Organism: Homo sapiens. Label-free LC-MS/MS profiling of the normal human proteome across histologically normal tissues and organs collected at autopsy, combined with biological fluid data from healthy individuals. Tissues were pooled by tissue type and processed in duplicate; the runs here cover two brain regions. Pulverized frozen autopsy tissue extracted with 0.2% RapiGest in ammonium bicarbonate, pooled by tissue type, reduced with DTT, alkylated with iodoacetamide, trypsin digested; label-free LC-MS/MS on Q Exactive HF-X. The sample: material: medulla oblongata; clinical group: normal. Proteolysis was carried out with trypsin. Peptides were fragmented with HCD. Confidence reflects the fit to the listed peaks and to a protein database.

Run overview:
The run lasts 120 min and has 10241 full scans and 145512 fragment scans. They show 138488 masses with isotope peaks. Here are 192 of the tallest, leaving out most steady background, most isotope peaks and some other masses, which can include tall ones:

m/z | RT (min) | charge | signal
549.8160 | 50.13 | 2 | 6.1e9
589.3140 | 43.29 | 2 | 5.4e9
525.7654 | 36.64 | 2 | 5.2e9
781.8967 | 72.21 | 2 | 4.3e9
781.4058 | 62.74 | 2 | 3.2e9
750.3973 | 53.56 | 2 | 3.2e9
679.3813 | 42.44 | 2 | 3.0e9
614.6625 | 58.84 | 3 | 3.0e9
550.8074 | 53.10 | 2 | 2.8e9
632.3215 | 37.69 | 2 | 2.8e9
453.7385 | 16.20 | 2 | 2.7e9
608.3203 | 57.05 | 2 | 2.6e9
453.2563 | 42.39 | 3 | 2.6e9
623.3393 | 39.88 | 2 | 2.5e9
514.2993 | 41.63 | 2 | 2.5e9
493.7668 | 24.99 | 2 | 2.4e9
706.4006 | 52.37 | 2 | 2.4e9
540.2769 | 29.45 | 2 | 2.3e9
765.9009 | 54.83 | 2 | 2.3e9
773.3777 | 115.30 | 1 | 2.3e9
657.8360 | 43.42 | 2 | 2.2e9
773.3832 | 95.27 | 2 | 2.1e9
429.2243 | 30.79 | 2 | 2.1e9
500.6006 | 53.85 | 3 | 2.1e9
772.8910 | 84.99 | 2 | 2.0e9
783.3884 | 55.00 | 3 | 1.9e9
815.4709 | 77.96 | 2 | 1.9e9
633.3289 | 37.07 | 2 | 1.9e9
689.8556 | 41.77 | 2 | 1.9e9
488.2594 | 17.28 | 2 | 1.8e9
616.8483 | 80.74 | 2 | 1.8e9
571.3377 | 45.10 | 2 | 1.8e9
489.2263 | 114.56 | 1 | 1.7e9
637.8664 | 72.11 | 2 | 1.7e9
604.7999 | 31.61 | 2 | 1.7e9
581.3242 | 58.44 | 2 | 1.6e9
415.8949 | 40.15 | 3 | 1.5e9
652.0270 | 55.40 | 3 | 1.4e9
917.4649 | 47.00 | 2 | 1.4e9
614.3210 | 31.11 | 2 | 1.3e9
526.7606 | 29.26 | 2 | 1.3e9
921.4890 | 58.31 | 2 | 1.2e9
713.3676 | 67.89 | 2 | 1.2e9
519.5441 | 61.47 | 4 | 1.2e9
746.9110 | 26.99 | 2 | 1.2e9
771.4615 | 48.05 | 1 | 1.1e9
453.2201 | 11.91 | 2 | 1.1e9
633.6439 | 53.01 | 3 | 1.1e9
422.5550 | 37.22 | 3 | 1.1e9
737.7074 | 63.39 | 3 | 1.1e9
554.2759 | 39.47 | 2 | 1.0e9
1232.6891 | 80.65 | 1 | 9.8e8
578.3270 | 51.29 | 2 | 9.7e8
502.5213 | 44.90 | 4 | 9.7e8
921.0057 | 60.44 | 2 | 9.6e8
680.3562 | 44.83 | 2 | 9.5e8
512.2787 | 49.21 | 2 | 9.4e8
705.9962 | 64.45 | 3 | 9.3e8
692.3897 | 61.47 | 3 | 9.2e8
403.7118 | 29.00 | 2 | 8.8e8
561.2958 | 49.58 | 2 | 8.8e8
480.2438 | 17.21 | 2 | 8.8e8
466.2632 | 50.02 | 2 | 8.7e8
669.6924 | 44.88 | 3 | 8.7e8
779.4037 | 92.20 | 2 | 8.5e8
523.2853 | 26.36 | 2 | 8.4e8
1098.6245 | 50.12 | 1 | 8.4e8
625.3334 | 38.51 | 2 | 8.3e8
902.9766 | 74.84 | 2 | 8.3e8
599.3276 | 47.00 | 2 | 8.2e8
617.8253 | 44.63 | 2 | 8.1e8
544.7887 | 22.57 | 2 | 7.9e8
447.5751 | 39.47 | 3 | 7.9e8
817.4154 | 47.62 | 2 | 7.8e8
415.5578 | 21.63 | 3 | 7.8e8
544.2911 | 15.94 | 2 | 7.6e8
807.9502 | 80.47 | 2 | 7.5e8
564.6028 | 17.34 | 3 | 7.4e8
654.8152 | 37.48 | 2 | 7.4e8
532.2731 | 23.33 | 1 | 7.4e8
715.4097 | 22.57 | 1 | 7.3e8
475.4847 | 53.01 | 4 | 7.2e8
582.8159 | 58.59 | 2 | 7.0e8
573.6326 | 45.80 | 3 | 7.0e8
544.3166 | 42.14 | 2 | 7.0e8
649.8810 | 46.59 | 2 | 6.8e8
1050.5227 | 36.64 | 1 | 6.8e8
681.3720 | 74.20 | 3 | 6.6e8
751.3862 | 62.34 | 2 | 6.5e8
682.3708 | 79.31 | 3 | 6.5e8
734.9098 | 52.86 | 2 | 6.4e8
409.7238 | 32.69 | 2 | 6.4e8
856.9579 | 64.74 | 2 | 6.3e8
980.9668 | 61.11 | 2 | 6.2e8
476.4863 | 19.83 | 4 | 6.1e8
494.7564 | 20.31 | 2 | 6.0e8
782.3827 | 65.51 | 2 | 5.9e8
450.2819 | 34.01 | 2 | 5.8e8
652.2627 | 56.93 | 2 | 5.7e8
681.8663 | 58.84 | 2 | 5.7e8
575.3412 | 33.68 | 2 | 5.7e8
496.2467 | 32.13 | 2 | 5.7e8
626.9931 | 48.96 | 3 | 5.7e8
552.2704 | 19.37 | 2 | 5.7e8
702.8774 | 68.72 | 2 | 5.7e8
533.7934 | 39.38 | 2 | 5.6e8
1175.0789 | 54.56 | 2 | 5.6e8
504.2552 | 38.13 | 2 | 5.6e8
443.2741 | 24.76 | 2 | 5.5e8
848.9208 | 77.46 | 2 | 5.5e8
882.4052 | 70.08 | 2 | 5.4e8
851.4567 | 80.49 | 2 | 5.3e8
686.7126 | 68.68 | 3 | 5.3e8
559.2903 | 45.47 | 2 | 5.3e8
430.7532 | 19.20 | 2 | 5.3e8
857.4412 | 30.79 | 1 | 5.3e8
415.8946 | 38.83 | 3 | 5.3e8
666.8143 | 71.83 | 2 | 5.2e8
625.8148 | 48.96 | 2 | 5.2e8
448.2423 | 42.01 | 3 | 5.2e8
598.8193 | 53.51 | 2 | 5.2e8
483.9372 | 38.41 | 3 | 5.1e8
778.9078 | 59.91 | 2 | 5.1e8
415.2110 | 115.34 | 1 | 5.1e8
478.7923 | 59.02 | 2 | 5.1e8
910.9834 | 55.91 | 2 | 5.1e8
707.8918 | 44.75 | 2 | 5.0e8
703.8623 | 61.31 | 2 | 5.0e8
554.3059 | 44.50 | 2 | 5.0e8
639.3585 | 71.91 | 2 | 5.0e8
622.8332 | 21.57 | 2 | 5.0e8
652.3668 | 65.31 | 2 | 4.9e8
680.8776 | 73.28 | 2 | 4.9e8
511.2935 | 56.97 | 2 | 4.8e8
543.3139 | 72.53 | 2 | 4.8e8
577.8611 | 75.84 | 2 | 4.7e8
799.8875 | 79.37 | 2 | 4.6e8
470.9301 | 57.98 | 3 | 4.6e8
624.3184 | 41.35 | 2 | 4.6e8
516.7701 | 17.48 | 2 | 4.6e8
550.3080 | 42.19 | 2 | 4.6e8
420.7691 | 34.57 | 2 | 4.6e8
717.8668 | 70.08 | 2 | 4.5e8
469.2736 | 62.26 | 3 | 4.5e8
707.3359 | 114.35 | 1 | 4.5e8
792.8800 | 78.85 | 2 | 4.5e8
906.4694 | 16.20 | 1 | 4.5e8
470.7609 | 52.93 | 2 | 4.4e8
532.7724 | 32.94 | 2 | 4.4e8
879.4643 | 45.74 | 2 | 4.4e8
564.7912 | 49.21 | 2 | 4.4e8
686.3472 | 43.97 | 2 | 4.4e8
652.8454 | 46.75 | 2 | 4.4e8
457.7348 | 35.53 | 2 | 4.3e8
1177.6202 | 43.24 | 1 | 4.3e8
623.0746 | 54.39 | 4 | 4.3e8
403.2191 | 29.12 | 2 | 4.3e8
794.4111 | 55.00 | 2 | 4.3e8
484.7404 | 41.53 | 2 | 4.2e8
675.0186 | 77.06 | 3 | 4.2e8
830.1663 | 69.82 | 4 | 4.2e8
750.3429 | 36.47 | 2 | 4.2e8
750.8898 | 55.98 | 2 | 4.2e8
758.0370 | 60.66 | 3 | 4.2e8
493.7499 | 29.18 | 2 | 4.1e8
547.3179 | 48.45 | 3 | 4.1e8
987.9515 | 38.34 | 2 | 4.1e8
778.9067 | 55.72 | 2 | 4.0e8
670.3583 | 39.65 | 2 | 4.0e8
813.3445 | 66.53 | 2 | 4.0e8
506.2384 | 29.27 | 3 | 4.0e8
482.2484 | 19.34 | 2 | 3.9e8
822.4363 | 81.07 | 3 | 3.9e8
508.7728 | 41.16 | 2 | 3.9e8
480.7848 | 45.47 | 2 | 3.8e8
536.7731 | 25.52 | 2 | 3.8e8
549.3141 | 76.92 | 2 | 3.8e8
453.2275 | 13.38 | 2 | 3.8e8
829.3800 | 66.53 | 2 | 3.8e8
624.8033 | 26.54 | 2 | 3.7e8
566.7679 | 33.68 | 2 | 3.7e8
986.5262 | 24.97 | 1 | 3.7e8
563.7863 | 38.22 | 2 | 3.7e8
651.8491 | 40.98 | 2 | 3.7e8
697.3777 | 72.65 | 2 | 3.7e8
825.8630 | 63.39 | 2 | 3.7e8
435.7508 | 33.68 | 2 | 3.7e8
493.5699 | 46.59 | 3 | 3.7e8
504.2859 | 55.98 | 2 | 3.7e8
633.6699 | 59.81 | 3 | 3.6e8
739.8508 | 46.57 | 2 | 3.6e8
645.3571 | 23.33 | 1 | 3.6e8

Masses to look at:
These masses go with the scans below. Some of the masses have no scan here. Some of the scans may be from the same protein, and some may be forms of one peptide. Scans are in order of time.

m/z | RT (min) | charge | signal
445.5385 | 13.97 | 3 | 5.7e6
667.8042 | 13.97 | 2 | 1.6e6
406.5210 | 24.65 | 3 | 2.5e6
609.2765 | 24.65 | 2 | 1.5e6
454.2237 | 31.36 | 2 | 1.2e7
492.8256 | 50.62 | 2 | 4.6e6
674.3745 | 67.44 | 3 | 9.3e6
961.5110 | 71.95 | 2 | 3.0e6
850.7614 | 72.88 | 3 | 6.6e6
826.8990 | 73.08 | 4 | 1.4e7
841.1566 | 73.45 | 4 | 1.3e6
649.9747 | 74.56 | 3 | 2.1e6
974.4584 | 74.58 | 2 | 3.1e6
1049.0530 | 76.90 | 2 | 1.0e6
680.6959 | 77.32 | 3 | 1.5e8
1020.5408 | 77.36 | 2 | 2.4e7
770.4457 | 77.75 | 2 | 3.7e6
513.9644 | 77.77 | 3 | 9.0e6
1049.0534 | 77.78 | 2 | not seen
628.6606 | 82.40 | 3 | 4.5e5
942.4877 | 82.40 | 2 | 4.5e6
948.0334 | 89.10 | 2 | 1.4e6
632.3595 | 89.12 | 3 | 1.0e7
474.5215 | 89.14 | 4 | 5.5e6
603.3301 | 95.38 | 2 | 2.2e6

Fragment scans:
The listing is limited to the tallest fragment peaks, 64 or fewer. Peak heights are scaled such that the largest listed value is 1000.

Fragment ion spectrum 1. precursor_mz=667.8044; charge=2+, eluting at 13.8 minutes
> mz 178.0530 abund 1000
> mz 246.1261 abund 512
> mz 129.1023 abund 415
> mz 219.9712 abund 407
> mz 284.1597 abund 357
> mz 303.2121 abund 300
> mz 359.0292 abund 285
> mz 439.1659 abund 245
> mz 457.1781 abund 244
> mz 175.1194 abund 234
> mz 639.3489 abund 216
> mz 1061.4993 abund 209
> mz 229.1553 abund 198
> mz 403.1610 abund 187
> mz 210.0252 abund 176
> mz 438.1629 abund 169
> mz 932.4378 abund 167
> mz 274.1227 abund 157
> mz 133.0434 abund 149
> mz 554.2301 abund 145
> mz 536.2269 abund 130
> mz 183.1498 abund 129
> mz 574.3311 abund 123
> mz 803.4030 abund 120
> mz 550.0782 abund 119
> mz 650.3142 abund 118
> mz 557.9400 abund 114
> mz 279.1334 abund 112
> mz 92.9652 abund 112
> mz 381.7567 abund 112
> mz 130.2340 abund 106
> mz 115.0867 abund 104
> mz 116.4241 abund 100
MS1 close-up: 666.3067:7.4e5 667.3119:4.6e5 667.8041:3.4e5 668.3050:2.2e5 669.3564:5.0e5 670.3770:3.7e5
Peptide candidates:
1) C(cam)LEENN(deam)GVDKR (confidence 95%)
Identified fragments: 246.13 a2 | 303.21 y2 | 175.12 y1 | 1061.50 y9 | 403.16 b3 | 932.44 y8 | 274.12 b2 | 133.04 a1 | 574.33 y5 | 803.40 y7

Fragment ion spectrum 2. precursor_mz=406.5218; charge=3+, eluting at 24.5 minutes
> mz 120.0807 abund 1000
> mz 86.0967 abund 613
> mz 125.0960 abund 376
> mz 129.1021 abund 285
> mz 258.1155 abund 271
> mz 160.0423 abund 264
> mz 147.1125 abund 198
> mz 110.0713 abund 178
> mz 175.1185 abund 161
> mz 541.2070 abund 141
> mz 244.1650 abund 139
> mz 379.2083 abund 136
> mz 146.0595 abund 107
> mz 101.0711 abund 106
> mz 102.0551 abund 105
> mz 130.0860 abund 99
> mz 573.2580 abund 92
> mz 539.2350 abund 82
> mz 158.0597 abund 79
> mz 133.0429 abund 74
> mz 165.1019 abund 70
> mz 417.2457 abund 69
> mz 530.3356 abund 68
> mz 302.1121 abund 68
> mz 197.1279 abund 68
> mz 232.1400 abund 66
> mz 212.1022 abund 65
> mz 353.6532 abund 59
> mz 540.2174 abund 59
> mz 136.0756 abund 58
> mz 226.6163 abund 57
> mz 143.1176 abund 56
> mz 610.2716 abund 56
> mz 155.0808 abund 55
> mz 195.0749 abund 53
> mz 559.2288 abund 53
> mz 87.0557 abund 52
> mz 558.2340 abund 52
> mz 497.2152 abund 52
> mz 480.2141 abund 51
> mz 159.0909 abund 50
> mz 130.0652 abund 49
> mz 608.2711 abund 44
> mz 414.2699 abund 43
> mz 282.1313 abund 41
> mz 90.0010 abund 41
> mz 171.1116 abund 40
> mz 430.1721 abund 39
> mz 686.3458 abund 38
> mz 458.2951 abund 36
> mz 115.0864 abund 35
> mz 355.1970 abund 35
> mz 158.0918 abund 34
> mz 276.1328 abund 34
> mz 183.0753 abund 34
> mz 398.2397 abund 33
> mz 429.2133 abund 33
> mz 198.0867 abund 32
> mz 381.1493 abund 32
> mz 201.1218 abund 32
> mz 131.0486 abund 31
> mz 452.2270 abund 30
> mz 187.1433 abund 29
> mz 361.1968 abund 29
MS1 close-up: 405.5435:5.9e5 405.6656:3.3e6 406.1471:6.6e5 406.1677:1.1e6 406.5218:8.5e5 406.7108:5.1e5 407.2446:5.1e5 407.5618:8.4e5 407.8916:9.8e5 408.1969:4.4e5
Peptide candidates:
1) ADHGVQAC(cam)FGR (confidence 95%)
Identified fragments: 120.08 immonium F | 110.07 immonium H | 175.12 y1 | 379.21 y3 | 101.07 immonium Q | 539.24 y4 | 133.04 immonium C(cam) | 232.14 y2 | 610.27 y5 | 480.21 b5 | 608.27 b6 | 158.09 y1-NH3 | 381.15 b4 | 361.20 y3-H2O

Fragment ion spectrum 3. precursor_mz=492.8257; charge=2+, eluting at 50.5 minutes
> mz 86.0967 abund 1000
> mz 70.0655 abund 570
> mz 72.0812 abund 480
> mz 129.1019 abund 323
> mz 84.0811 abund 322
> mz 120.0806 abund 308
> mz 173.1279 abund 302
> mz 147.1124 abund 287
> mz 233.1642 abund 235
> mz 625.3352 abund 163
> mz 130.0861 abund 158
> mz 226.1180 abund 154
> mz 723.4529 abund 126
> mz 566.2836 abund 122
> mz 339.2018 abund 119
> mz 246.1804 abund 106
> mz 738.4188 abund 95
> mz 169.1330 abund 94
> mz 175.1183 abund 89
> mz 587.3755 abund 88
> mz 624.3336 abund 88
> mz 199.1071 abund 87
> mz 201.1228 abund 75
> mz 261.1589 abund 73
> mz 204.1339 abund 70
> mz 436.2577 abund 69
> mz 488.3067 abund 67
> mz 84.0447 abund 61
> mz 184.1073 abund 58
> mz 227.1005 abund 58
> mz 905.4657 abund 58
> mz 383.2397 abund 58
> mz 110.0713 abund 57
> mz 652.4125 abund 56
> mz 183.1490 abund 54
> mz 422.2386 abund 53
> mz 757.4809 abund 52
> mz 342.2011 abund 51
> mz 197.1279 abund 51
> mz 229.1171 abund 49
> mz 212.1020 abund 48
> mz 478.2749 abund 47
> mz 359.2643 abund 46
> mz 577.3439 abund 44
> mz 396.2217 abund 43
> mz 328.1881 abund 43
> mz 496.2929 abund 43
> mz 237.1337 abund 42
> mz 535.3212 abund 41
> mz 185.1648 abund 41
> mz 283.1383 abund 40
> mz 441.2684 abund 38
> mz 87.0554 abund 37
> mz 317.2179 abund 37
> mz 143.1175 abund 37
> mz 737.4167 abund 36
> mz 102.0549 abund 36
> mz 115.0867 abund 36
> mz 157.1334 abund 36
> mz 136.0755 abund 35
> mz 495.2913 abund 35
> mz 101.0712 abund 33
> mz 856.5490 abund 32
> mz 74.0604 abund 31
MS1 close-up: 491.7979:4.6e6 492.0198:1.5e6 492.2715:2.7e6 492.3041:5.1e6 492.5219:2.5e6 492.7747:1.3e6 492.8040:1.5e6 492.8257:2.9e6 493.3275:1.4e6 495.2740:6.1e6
Peptide candidates:
1) KVDLVLLGK (confidence 70%)
Identified fragments: 86.10 immonium L/I | 72.08 immonium V | 129.10 y1-H2O | 84.08 immonium K-NH3 | 147.11 y1 | 130.09 y1-NH3 | 204.13 y2 | 757.48 y7 | 328.19 int VDL | 441.27 int DLVL | 317.22 y3 | 856.55 y8

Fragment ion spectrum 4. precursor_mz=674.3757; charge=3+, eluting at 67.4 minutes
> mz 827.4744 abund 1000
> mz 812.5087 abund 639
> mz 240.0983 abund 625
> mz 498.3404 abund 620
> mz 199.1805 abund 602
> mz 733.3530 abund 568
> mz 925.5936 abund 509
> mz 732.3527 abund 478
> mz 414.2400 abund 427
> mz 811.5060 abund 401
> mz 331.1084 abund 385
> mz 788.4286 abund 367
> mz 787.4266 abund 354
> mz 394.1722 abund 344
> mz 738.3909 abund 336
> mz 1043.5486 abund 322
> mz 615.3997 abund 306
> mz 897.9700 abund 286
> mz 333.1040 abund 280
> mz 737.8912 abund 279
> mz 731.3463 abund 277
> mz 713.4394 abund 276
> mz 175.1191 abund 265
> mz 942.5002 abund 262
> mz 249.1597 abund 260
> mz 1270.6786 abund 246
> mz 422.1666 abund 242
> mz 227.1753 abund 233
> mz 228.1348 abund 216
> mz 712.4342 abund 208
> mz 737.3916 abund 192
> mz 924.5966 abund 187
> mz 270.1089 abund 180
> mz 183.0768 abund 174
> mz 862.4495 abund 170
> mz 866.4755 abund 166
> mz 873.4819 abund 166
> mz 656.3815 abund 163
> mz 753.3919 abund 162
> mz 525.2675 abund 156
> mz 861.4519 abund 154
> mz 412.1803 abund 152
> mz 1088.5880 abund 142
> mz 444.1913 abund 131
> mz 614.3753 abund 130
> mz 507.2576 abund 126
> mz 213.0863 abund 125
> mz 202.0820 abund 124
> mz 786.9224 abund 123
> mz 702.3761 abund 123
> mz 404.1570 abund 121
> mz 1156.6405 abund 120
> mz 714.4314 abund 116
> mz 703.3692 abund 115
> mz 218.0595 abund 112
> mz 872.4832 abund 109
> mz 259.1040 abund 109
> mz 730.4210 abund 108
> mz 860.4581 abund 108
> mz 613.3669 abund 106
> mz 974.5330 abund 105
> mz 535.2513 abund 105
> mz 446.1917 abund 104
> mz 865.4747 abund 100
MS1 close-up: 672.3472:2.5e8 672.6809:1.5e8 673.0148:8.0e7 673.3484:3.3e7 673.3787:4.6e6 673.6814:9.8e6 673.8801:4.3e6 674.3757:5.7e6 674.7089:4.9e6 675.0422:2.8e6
Peptide candidates:
1) LLGPDAAINLTDPDGALAKR (confidence 90%)
Identified fragments: 827.47 y8 | 199.18 a2 | 414.24 y8^2+ | 1043.55 y10 | 615.40 y6 | 897.97 y18^2+ | 175.12 y1 | 942.50 y9 | 1270.68 y12 | 227.18 b2 | 270.11 int GPD | 525.27 int PDGALA | 1156.64 y11 | 730.42 y7 | 860.46 y17-H2O^2+ | 865.47 b9
Likely co-fragmented peptide: SGGGYIVVDPILR/2 at m/z 673.38, with 202.08 b3 | 259.10 b4 | 422.17 b5 | 498.34 y4 | 535.25 b6 | 613.37 y5 | 712.43 y6 | 811.51 y7

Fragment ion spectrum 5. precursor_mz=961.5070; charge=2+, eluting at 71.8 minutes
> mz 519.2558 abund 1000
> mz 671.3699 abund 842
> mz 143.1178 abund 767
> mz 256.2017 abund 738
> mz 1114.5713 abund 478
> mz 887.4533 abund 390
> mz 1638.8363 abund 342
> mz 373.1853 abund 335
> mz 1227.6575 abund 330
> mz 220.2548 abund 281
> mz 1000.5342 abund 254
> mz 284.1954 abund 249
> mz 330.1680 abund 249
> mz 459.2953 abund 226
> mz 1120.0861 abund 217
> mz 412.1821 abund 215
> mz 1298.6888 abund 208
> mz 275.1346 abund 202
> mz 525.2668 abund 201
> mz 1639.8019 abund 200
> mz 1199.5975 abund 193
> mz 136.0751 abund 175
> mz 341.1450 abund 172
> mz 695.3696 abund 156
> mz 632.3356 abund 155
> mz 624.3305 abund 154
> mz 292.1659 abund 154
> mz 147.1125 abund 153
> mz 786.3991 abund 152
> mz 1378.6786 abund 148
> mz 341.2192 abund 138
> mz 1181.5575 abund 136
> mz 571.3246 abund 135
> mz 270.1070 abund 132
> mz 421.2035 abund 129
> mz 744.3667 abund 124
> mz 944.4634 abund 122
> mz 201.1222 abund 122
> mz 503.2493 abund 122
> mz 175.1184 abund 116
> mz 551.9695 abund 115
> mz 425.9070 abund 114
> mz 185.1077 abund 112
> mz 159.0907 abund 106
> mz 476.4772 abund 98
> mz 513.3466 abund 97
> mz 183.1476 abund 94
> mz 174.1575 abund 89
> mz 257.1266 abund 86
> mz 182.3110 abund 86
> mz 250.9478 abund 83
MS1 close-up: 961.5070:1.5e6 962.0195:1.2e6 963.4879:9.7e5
Peptide candidates:
1) (cam)-LLGPDAAINLTDPDGALAK (confidence 35%)
Identified fragments: 671.37 y7 | 143.12 a1 | 256.20 a2 | 1114.57 y11 | 887.45 y9 | 1638.84 y17 | 1227.66 y12 | 1000.53 y10 | 284.20 b2 | 330.17 int LTD | 459.30 y5 | 1298.69 y13 | 525.27 int PDGALA | 341.15 int GPDA | 695.37 b7 | 624.33 b6 | 147.11 y1 | 786.40 y8 | 341.22 b3 | 270.11 int GPD | 201.12 y2-NH3

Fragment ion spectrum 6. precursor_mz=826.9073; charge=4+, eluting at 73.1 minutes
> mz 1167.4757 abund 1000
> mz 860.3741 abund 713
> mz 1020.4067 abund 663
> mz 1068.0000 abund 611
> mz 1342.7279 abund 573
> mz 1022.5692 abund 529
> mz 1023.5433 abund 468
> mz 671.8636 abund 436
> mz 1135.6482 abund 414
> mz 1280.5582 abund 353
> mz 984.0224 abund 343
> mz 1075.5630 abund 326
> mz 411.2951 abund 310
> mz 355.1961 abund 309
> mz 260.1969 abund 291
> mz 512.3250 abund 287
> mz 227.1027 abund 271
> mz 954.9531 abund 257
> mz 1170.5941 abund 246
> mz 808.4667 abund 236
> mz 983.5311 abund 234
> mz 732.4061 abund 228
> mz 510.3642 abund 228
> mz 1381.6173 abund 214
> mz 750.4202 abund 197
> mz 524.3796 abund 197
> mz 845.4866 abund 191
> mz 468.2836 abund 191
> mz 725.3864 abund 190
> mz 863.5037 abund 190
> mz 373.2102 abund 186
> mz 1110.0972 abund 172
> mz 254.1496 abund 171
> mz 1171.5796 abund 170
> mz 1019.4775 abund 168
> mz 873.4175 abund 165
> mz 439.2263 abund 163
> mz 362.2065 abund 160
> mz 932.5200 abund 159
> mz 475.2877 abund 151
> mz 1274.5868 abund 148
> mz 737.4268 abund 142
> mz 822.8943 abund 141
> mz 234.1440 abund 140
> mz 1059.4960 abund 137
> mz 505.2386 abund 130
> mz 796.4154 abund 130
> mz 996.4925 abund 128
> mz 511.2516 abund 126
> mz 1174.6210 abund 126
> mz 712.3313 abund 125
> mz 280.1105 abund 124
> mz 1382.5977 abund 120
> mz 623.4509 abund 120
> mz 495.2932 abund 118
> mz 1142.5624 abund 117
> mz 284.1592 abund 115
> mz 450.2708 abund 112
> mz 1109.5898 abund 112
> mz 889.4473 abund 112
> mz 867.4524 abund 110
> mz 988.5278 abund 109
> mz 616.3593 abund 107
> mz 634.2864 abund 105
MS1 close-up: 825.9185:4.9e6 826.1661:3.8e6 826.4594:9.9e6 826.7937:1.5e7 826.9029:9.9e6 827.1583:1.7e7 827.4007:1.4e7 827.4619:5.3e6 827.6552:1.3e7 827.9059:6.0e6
Peptide candidates:
1) ITHSPLTIC(cam)FPEYTGANKYDEAASYIQSK (confidence 90%)
Identified fragments: 1068.00 y19^2+ | 1023.54 b9 | 954.95 y17^2+ | 1170.59 b10 | 732.41 b7-H2O | 750.42 b7 | 845.49 b8-H2O | 725.39 y6 | 863.50 b8 | 1019.48 y18^2+ | 873.42 y16^2+ | 439.23 b4 | 362.21 y3 | 475.29 y4 | 1274.59 y11 | 822.89 y15^2+ | 234.14 y2 | 1059.50 y19-NH3^2+ | 796.42 y7 | 996.49 y9 | 712.33 y19^3+ | 867.45 y8
Likely co-fragmented peptide: ASLTLFC(cam)PEEGDWK/2 at m/z 826.88, with 373.21 b4 | 505.24 y4 | 860.37 y7 | 1020.41 y8 | 1167.48 y9 | 1280.56 y10

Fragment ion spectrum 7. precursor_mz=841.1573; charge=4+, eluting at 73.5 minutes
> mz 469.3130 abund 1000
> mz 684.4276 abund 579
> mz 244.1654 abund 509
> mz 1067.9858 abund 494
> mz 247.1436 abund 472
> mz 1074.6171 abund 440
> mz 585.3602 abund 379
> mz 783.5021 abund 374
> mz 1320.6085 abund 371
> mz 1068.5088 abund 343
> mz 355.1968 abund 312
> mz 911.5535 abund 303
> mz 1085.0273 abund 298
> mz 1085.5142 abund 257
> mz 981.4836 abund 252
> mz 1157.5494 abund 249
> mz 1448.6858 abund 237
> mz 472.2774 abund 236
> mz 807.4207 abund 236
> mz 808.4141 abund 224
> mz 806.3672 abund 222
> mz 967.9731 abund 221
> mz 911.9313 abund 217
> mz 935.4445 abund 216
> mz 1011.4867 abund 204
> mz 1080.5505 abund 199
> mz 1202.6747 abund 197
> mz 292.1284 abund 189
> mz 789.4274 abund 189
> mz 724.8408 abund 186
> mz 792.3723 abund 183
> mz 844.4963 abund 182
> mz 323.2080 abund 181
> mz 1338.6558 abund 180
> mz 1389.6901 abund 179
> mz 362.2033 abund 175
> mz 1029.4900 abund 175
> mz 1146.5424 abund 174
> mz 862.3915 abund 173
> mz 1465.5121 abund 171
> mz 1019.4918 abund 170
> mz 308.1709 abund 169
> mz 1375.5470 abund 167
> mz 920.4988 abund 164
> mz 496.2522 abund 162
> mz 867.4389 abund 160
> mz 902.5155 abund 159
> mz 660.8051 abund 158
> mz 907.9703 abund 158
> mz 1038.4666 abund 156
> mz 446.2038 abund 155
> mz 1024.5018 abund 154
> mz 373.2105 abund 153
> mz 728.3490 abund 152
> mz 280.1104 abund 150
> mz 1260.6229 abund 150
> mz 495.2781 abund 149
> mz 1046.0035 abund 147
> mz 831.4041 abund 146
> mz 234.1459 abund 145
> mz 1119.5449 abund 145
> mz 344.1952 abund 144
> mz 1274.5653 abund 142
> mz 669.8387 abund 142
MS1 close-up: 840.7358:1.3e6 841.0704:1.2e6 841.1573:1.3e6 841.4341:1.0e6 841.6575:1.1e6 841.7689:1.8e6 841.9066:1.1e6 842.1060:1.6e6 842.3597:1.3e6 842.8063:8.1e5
Peptide candidates:
1) ITH(cam)SPLTIC(cam)FPEYTGANKYDEAASYIQSK (confidence 30%)
Identified fragments: 1067.99 y19^2+ | 807.42 b7 | 1080.55 b9 | 789.43 b7-H2O | 362.20 y3 | 1019.49 y18^2+ | 496.25 b4 | 902.52 b8-H2O | 234.15 y2 | 344.20 y3-H2O | 1274.57 y11

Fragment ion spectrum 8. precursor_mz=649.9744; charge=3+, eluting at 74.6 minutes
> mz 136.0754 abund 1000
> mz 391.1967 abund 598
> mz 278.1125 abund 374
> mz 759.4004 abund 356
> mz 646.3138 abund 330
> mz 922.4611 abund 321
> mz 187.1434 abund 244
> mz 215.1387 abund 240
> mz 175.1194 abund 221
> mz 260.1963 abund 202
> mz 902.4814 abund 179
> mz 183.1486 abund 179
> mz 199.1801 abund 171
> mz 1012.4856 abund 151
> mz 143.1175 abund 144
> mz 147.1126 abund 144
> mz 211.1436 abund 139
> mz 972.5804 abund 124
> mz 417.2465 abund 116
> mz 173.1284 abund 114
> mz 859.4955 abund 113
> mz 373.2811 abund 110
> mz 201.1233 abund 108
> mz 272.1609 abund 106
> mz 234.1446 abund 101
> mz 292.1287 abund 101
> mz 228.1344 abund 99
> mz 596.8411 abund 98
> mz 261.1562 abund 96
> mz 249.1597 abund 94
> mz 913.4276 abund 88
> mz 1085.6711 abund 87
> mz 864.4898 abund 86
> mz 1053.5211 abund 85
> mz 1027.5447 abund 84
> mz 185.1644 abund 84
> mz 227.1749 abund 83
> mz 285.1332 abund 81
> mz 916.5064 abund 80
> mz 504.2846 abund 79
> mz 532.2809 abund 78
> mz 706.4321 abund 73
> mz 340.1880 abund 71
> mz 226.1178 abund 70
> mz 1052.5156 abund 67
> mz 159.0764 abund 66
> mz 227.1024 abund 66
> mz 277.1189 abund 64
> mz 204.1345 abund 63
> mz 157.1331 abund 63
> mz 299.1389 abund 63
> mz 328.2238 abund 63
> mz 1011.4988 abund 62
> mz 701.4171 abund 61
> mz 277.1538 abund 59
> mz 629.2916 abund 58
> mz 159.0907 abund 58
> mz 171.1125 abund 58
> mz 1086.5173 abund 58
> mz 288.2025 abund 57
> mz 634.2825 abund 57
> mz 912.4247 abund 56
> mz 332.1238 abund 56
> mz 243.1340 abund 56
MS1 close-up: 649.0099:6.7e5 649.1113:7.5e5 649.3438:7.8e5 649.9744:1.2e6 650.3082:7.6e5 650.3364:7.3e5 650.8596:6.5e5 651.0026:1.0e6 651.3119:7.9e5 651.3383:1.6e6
Peptide candidates:
1) YQLNDSAAYYLNDLER (confidence 99%)
Identified fragments: 136.08 immonium Y | 391.20 int YLN | 759.40 y6 | 646.31 y5 | 922.46 y7 | 175.12 y1 | 417.25 y3 | 292.13 b2 | 629.29 y5-NH3 | 634.28 b5

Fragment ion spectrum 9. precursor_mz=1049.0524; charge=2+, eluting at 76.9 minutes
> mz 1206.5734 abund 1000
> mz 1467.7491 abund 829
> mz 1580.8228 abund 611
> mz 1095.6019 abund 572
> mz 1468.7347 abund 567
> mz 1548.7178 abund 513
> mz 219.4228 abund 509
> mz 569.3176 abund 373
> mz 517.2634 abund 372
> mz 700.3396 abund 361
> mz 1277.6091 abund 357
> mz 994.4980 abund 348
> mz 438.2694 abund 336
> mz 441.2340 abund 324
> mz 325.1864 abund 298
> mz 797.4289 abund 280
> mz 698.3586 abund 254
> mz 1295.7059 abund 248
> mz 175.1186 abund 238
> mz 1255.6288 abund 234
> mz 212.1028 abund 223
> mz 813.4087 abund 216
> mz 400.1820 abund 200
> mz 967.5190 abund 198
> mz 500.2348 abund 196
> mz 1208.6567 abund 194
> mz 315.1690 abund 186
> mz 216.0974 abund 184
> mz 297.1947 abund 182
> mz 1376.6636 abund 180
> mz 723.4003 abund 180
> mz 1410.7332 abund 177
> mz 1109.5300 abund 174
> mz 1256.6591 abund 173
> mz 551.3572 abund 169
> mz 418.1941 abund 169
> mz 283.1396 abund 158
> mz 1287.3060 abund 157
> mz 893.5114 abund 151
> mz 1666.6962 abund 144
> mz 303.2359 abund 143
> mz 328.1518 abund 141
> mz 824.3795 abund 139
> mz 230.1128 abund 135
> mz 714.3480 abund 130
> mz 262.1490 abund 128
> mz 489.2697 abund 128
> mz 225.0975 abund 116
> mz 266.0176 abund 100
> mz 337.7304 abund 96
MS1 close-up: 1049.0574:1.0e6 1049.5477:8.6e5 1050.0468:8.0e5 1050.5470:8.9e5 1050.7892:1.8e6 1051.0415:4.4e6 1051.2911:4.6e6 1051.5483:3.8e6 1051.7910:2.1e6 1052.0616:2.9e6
Peptide candidates:
1) TTTNVLGDSLGAGIVEH(cam)LSR (confidence 75%)
Identified fragments: 1467.75 y14 | 1580.82 y15 | 1095.60 y10 | 569.32 y4 | 517.26 b5 | 797.43 y6 | 698.36 y5 | 1295.71 y12 | 175.12 y1 | 400.18 b4-H2O | 967.52 y8 | 500.23 b5-NH3 | 1208.66 y11 | 315.17 int TNV | 1410.73 y13 | 418.19 b4 | 262.15 y2 | 489.27 a5

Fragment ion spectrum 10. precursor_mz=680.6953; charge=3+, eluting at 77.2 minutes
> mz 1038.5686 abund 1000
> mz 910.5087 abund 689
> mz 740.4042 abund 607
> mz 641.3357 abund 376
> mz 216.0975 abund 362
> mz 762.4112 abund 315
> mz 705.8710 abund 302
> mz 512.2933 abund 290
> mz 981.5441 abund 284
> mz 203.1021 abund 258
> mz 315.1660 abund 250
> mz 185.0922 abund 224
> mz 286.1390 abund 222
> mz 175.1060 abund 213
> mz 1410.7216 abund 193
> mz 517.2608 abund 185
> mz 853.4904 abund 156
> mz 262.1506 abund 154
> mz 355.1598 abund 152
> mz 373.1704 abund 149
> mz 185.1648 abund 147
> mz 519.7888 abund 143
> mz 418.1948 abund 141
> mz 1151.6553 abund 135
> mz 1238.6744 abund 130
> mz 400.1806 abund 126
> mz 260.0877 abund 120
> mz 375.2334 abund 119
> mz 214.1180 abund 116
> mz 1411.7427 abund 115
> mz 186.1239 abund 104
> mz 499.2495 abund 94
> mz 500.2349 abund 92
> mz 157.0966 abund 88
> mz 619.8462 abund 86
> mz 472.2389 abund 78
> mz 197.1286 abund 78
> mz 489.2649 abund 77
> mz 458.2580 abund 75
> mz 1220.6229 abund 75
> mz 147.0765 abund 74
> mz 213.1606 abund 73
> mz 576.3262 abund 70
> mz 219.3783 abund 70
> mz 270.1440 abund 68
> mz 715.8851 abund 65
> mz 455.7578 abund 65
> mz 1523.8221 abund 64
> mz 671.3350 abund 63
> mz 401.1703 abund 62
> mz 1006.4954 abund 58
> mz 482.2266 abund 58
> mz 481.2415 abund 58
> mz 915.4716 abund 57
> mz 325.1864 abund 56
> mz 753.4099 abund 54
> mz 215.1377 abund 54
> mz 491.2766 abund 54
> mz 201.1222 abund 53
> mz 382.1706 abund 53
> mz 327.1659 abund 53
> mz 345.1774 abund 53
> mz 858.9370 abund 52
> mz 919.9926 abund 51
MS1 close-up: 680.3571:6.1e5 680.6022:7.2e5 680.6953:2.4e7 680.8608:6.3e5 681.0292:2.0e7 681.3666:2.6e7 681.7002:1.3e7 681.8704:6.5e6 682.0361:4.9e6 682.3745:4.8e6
Peptide candidates:
1) TTTNVLGDSLGAGIVEHLSR (confidence 99%)
Identified fragments: 1038.57 y10 | 910.51 y8 | 740.40 y6 | 641.34 y5 | 216.10 int TN | 762.41 y15^2+ | 705.87 y14^2+ | 512.29 y4 | 981.54 y9 | 203.10 b2 | 315.17 int TNV | 185.09 b2-H2O | 286.14 b3-H2O | 175.11 a2 | 1410.72 y14 | 517.26 b5 | 853.49 y7 | 262.15 y2 | 373.17 int LGDS | 185.16 int VL-CO | 519.79 y10^2+ | 418.19 b4 | 1151.66 y11 | 1238.67 y12 | 400.18 b4-H2O | 260.09 int GDS | 375.23 y3 | 214.12 int NV | 186.12 int NV-CO | 499.25 b5-H2O | 500.23 b5-NH3 | 619.85 y12^2+ | 489.26 a5 | 213.16 int VL | 576.33 y11^2+ | 455.76 y8^2+ | 1523.82 y15 | 401.17 b4-NH3 | 753.41 y15-H2O^2+ | 491.28 y9^2+ | 201.12 int SL

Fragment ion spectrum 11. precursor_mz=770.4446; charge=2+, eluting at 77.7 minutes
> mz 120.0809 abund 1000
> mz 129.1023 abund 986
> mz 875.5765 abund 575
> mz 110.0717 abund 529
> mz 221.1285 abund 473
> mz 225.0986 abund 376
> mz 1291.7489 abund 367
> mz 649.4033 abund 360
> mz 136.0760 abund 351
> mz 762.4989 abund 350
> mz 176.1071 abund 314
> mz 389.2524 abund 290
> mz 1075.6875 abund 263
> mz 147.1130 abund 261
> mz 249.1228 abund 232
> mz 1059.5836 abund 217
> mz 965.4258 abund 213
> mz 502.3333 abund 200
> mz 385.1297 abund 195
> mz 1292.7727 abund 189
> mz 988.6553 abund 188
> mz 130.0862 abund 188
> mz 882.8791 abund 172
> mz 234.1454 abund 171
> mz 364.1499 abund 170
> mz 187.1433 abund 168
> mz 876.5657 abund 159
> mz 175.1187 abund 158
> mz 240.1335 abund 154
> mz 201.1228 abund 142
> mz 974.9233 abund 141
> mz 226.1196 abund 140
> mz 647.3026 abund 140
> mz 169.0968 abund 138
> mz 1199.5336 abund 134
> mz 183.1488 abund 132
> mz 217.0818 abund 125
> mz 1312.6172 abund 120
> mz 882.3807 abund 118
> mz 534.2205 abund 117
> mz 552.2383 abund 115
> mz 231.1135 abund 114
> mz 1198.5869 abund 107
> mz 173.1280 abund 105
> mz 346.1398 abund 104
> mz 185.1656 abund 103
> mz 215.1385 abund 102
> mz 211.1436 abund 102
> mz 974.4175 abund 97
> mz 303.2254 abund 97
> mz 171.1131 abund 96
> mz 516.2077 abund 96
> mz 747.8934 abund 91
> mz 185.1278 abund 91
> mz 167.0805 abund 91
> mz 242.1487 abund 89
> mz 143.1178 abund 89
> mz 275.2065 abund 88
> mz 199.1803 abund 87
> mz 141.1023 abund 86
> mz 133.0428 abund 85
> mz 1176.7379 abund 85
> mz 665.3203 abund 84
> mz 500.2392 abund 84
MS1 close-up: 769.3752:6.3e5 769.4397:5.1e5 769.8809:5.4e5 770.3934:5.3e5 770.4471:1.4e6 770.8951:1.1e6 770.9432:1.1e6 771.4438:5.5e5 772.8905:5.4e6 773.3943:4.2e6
Peptide candidates:
1) FTDTSIILFLNKK (confidence 99%)
Identified fragments: 120.08 immonium F | 129.10 y1-H2O | 875.58 y7 | 221.13 a2 | 1291.75 y11 | 649.40 y5 | 762.50 y6 | 389.25 y3 | 1075.69 y9 | 147.11 y1 | 249.12 b2 | 502.33 y4 | 988.66 y8 | 130.09 y1-NH3 | 364.15 b3 | 201.12 int SI | 647.30 b6-H2O | 217.08 int TD | 534.22 b5-H2O | 552.24 b5 | 231.11 b2-H2O | 173.13 int SI-CO | 346.14 b3-H2O | 275.21 y2 | 1176.74 y10 | 665.32 b6

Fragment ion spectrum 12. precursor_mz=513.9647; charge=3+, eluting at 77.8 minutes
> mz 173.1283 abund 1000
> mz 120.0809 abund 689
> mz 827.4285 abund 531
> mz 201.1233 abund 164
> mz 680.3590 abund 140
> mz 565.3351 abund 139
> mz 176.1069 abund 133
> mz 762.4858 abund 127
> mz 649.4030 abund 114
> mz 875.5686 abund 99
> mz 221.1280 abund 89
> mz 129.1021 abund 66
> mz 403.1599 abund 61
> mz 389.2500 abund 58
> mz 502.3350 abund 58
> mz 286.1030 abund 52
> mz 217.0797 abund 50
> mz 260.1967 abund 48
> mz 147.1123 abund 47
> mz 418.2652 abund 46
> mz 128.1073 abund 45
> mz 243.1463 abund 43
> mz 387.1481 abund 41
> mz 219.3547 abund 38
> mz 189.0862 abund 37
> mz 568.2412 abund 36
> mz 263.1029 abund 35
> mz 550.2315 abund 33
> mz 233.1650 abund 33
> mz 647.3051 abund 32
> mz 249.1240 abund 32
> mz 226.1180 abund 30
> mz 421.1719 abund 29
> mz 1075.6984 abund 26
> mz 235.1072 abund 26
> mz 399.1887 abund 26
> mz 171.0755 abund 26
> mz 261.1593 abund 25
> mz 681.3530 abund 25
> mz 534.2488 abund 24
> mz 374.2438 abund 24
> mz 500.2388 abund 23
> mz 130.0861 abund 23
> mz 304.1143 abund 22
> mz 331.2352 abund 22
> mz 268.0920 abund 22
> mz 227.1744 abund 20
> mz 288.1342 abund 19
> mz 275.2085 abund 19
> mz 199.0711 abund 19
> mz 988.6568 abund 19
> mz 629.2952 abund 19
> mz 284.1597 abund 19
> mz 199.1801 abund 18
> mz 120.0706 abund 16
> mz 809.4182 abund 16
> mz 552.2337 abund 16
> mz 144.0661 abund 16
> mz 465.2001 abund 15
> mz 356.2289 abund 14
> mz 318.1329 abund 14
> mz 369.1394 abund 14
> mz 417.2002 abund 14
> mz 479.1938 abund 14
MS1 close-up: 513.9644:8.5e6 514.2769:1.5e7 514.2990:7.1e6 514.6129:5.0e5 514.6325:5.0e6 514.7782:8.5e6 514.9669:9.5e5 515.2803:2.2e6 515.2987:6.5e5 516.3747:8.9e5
Same neutral mass as scan 11, in a different charge state and at about the same time. Shared peaks include that scan's y2, y3, y4, y5, y6, y7, y8 and y9.
Peptide candidates:
1) FTDTSIILFLNKK (confidence 99%)
Identified fragments: 120.08 immonium F | 762.49 y6 | 649.40 y5 | 875.57 y7 | 221.13 a2 | 129.10 y1-H2O | 389.25 y3 | 502.34 y4 | 286.10 int DTS-H2O | 147.11 y1 | 647.31 b6-H2O | 249.12 b2 | 1075.70 y9 | 374.24 int ILF | 130.09 y1-NH3 | 304.11 int DTS | 275.21 y2 | 988.66 y8 | 552.23 b5 | 465.20 b4 | 356.23 int LNK | 417.20 int DTSI

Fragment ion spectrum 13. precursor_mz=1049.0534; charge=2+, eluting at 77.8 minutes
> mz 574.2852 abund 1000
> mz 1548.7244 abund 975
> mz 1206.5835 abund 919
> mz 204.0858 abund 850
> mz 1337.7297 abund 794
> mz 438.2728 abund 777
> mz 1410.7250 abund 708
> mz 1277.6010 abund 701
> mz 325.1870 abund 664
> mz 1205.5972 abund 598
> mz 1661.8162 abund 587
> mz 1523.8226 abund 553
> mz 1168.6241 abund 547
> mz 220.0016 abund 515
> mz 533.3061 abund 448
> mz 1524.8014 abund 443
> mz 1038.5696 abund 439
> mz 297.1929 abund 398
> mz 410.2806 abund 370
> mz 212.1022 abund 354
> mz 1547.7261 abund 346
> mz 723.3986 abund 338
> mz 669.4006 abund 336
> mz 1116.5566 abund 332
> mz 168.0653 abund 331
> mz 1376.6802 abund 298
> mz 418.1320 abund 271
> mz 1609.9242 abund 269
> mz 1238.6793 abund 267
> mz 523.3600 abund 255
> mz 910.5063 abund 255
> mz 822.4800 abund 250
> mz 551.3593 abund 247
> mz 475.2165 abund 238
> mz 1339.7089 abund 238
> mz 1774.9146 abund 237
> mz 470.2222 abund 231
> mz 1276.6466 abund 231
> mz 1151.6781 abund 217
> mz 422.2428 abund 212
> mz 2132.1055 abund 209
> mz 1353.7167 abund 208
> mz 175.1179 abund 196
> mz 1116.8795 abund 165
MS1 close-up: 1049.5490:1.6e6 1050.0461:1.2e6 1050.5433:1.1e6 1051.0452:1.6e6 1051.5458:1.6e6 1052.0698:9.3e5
Peptide candidates:
1) (cam)-TTTNVLGDSLGAGIVEHLSR (confidence 25%)
Identified fragments: 574.29 b5 | 1410.73 y14 | 1523.82 y15 | 1038.57 y10 | 1116.56 b11 | 1238.68 y12 | 910.51 y8 | 475.22 b4 | 1353.72 y13 | 175.12 y1

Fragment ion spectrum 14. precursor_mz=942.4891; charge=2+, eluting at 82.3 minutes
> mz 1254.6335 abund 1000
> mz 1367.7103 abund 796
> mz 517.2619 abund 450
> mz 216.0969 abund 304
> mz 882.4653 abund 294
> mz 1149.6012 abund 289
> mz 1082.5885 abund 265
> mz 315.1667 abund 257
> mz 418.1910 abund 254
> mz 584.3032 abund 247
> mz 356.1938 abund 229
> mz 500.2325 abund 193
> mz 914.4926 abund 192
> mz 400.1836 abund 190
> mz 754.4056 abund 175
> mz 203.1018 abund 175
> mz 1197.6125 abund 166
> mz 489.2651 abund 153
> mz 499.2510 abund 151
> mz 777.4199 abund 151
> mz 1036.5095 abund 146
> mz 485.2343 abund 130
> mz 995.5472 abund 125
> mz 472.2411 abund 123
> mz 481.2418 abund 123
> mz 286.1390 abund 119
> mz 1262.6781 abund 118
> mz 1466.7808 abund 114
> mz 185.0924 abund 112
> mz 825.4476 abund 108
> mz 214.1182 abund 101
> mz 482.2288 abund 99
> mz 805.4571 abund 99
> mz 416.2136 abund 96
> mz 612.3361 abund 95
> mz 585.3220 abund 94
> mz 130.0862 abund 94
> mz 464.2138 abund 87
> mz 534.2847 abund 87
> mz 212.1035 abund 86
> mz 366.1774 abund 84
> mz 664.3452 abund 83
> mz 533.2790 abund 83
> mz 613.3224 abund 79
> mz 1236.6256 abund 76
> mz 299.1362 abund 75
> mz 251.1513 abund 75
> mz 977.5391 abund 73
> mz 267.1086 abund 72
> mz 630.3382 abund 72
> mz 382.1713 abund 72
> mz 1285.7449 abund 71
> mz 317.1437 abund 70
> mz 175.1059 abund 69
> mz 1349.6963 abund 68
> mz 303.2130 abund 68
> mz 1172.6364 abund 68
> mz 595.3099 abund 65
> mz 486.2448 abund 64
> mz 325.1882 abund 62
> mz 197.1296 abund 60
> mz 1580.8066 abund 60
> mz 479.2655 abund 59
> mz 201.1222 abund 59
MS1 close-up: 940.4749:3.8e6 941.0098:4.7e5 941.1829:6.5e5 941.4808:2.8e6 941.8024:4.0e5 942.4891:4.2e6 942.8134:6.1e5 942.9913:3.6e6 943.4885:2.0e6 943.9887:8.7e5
Relative to scan 10, the neutral mass is about 156.10 Da lighter. Recurring here: that scan's b2, b4 and b5. Moved by the same mass: that scan's y4 to 356.19 (y3 here), y5 to 485.23 (y4 here), y6 to 584.30 (y5 here), y8 to 754.41 (y7 here), y9 to 825.45 (y8 here).
Peptide candidates:
1) TTTNVLGDSLGAGIVEHLS (confidence 99%)
Identified fragments: 1254.63 y13 | 1367.71 y14 | 517.26 b5 | 216.10 int TN | 882.47 y9 | 1082.59 y11 | 315.17 int TNV | 418.19 b4 | 584.30 y5 | 356.19 y3 | 500.23 b5-NH3 | 400.18 b4-H2O | 754.41 y7 | 203.10 b2 | 1197.61 y12 | 489.27 y10-H2O^2+ | 499.25 b5-H2O | 485.23 y4 | 995.55 y10 | 286.14 b3-H2O | 1466.78 y15 | 185.09 b2-H2O | 825.45 y8 | 214.12 int NV | 416.21 int TTNV | 612.34 b6-H2O | 366.18 int VEH | 613.32 b6-NH3 | 1236.63 y13-H2O | 299.14 int TTN-H2O | 251.15 int HL | 977.54 y10-H2O | 267.11 int EH | 630.34 b6 | 317.14 int TTN | 175.11 a2 | 1349.70 y14-H2O | 1580.81 y16 | 201.12 y2-H2O

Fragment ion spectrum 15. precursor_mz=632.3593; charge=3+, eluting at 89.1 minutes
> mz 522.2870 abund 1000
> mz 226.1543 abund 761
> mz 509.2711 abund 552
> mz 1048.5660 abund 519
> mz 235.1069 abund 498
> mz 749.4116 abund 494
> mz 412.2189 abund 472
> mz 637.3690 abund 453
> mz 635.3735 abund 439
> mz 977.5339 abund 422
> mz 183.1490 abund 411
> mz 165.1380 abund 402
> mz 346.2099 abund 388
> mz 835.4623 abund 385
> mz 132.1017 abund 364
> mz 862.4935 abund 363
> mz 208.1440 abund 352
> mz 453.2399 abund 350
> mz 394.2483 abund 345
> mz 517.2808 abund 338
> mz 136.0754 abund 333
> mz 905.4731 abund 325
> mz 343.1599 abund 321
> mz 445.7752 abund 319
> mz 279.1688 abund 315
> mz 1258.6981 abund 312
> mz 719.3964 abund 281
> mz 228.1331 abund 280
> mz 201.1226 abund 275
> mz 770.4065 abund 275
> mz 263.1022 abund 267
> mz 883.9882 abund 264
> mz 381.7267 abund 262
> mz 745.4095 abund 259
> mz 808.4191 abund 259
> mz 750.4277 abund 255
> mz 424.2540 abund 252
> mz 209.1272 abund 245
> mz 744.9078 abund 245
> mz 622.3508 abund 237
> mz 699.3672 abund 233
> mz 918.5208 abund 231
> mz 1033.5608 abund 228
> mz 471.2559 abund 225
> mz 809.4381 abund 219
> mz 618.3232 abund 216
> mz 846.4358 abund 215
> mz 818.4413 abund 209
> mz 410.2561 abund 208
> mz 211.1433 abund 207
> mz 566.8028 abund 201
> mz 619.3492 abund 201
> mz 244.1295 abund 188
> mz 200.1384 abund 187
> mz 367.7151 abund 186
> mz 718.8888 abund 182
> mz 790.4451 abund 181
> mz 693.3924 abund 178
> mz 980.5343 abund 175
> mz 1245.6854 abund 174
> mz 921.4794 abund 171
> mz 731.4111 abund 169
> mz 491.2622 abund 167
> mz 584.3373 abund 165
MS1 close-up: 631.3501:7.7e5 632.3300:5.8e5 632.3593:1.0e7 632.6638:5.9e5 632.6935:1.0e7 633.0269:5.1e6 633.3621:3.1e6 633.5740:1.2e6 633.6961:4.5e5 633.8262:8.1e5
Peptide candidates:
1) KPPAKDPLADLNIKDFL (confidence 99%)
Identified fragments: 522.29 y4 | 226.15 b2 | 509.27 int PPAKD | 1048.57 y9 | 235.11 int DF-CO | 749.41 y6 | 412.22 int PAKD | 637.37 b6 | 635.37 y5 | 977.53 y8 | 183.15 int PL-CO | 835.46 y15^2+ | 132.10 y1 | 862.49 y7 | 208.14 b2-H2O | 394.25 b4 | 517.28 b10^2+ | 343.16 int DLN | 279.17 y2 | 1258.70 y11 | 228.13 int LN | 263.10 int DF | 883.99 y16^2+ | 424.25 b8^2+ | 209.13 b2-NH3 | 622.35 int PAKDPL | 1033.56 b10 | 471.26 int NIKD | 211.14 int PL | 619.35 b6-H2O | 244.13 int KD | 200.14 int AK | 367.72 b7^2+ | 731.41 y6-H2O

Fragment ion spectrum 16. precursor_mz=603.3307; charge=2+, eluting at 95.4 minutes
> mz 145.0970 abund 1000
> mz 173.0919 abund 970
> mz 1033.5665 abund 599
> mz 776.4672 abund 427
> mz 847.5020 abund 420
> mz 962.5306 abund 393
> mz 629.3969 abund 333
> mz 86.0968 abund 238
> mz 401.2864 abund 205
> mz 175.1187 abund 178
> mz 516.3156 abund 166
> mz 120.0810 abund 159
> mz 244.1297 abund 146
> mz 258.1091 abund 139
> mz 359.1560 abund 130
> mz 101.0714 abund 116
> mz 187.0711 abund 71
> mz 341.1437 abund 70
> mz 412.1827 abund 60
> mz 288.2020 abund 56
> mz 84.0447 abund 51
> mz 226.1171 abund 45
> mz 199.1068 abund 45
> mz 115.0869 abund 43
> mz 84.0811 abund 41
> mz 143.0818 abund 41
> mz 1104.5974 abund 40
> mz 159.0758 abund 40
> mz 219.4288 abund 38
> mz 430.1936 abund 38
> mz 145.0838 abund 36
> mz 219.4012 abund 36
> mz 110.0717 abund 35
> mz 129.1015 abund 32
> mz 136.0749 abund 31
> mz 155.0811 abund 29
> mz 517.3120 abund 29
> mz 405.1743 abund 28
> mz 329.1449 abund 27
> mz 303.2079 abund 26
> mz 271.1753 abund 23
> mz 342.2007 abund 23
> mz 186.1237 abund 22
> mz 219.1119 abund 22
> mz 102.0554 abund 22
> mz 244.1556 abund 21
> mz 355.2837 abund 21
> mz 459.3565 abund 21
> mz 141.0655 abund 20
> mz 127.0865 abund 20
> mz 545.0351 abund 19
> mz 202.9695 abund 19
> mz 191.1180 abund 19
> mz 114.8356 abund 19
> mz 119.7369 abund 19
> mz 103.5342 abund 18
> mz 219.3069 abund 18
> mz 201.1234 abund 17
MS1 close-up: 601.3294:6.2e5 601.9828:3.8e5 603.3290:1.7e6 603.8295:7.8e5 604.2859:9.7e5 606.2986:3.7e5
Peptide candidates:
1) TAADAFLDLIR (confidence 99%)
Identified fragments: 145.10 a2 | 173.09 b2 | 1033.57 y9 | 776.47 y6 | 847.50 y7 | 962.53 y8 | 629.40 y5 | 86.10 immonium L/I | 401.29 y3 | 175.12 y1 | 516.32 y4 | 120.08 immonium F | 244.13 b3 | 258.11 int AAD | 359.16 b4 | 187.07 int AD | 341.14 b4-H2O | 412.18 b5-H2O | 288.20 y2 | 226.12 b3-H2O | 115.09 int AA-CO | 143.08 int AA | 1104.60 y10 | 159.08 int AD-CO | 430.19 b5 | 155.08 b2-H2O | 405.17 int ADAF | 329.14 int AADA | 271.18 y2-NH3 | 342.20 int LDL | 219.11 int AF | 191.12 int AF-CO

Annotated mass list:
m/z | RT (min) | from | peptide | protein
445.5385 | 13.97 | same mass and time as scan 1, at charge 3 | C(cam)LEENN(deam)GVDKR | SLC1A3 (or a close relative)
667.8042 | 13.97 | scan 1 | C(cam)LEENN(deam)GVDKR | SLC1A3 (or a close relative)
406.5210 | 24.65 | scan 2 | ADHGVQAC(cam)FGR | GNAI2
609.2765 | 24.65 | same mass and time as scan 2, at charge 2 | ADHGVQAC(cam)FGR | GNAI2
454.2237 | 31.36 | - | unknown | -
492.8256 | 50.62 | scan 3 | KVDLVLLGK (uncertain) | ETFB, if the peptide is right
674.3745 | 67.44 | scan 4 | LLGPDAAINLTDPDGALAKR | DCTN2
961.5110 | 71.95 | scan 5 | (cam)-LLGPDAAINLTDPDGALAK (only a guess) | DCTN2, if the peptide is right
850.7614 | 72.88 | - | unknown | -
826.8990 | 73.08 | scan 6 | ITHSPLTIC(cam)FPEYTGANKYDEAASYIQSK | GNAI2
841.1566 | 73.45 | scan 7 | ITH(cam)SPLTIC(cam)FPEYTGANKYDEAASYIQSK (only a guess) | GNAI2, if the peptide is right
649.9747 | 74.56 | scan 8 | YQLNDSAAYYLNDLER | GNAI2
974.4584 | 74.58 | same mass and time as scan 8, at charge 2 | YQLNDSAAYYLNDLER | GNAI2
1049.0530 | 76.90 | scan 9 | TTTNVLGDSLGAGIVEH(cam)LSR (uncertain) | SLC1A3, if the peptide is right
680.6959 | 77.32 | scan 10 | TTTNVLGDSLGAGIVEHLSR | SLC1A3
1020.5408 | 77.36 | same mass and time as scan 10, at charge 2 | TTTNVLGDSLGAGIVEHLSR | SLC1A3
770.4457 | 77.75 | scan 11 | FTDTSIILFLNKK | GNAI2 (or a close relative)
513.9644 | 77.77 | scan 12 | FTDTSIILFLNKK | GNAI2 (or a close relative)
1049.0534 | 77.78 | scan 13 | (cam)-TTTNVLGDSLGAGIVEHLSR (only a guess) | SLC1A3, if the peptide is right
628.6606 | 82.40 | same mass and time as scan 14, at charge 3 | TTTNVLGDSLGAGIVEHLS | SLC1A3
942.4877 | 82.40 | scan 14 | TTTNVLGDSLGAGIVEHLS | SLC1A3
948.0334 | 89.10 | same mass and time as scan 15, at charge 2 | KPPAKDPLADLNIKDFL | SNAP91
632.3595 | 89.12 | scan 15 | KPPAKDPLADLNIKDFL | SNAP91
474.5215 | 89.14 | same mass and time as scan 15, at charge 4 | KPPAKDPLADLNIKDFL | SNAP91
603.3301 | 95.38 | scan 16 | TAADAFLDLIR | SLC1A3

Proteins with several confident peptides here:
- Scans 1, 10, 14 and 16: 4 peptides of Excitatory amino acid transporter 1 (SLC1A3, P43003). These scans cover residues 165-175, 375-385 and 480-499 of its 542 residues. 1 of the peptides could also come from a close relative. Scans 9 and 13 may belong here too.
- Scans 2, 6, 8, 11 and 12: 4 peptides of Guanine nucleotide-binding protein G(i) subunit alpha-2 (GNAI2, P04899). These scans cover residues 133-143, 147-162, 260-272 and 279-307 of its 355 residues. 1 of the peptides could also come from a close relative. Scan 7 may belong here too.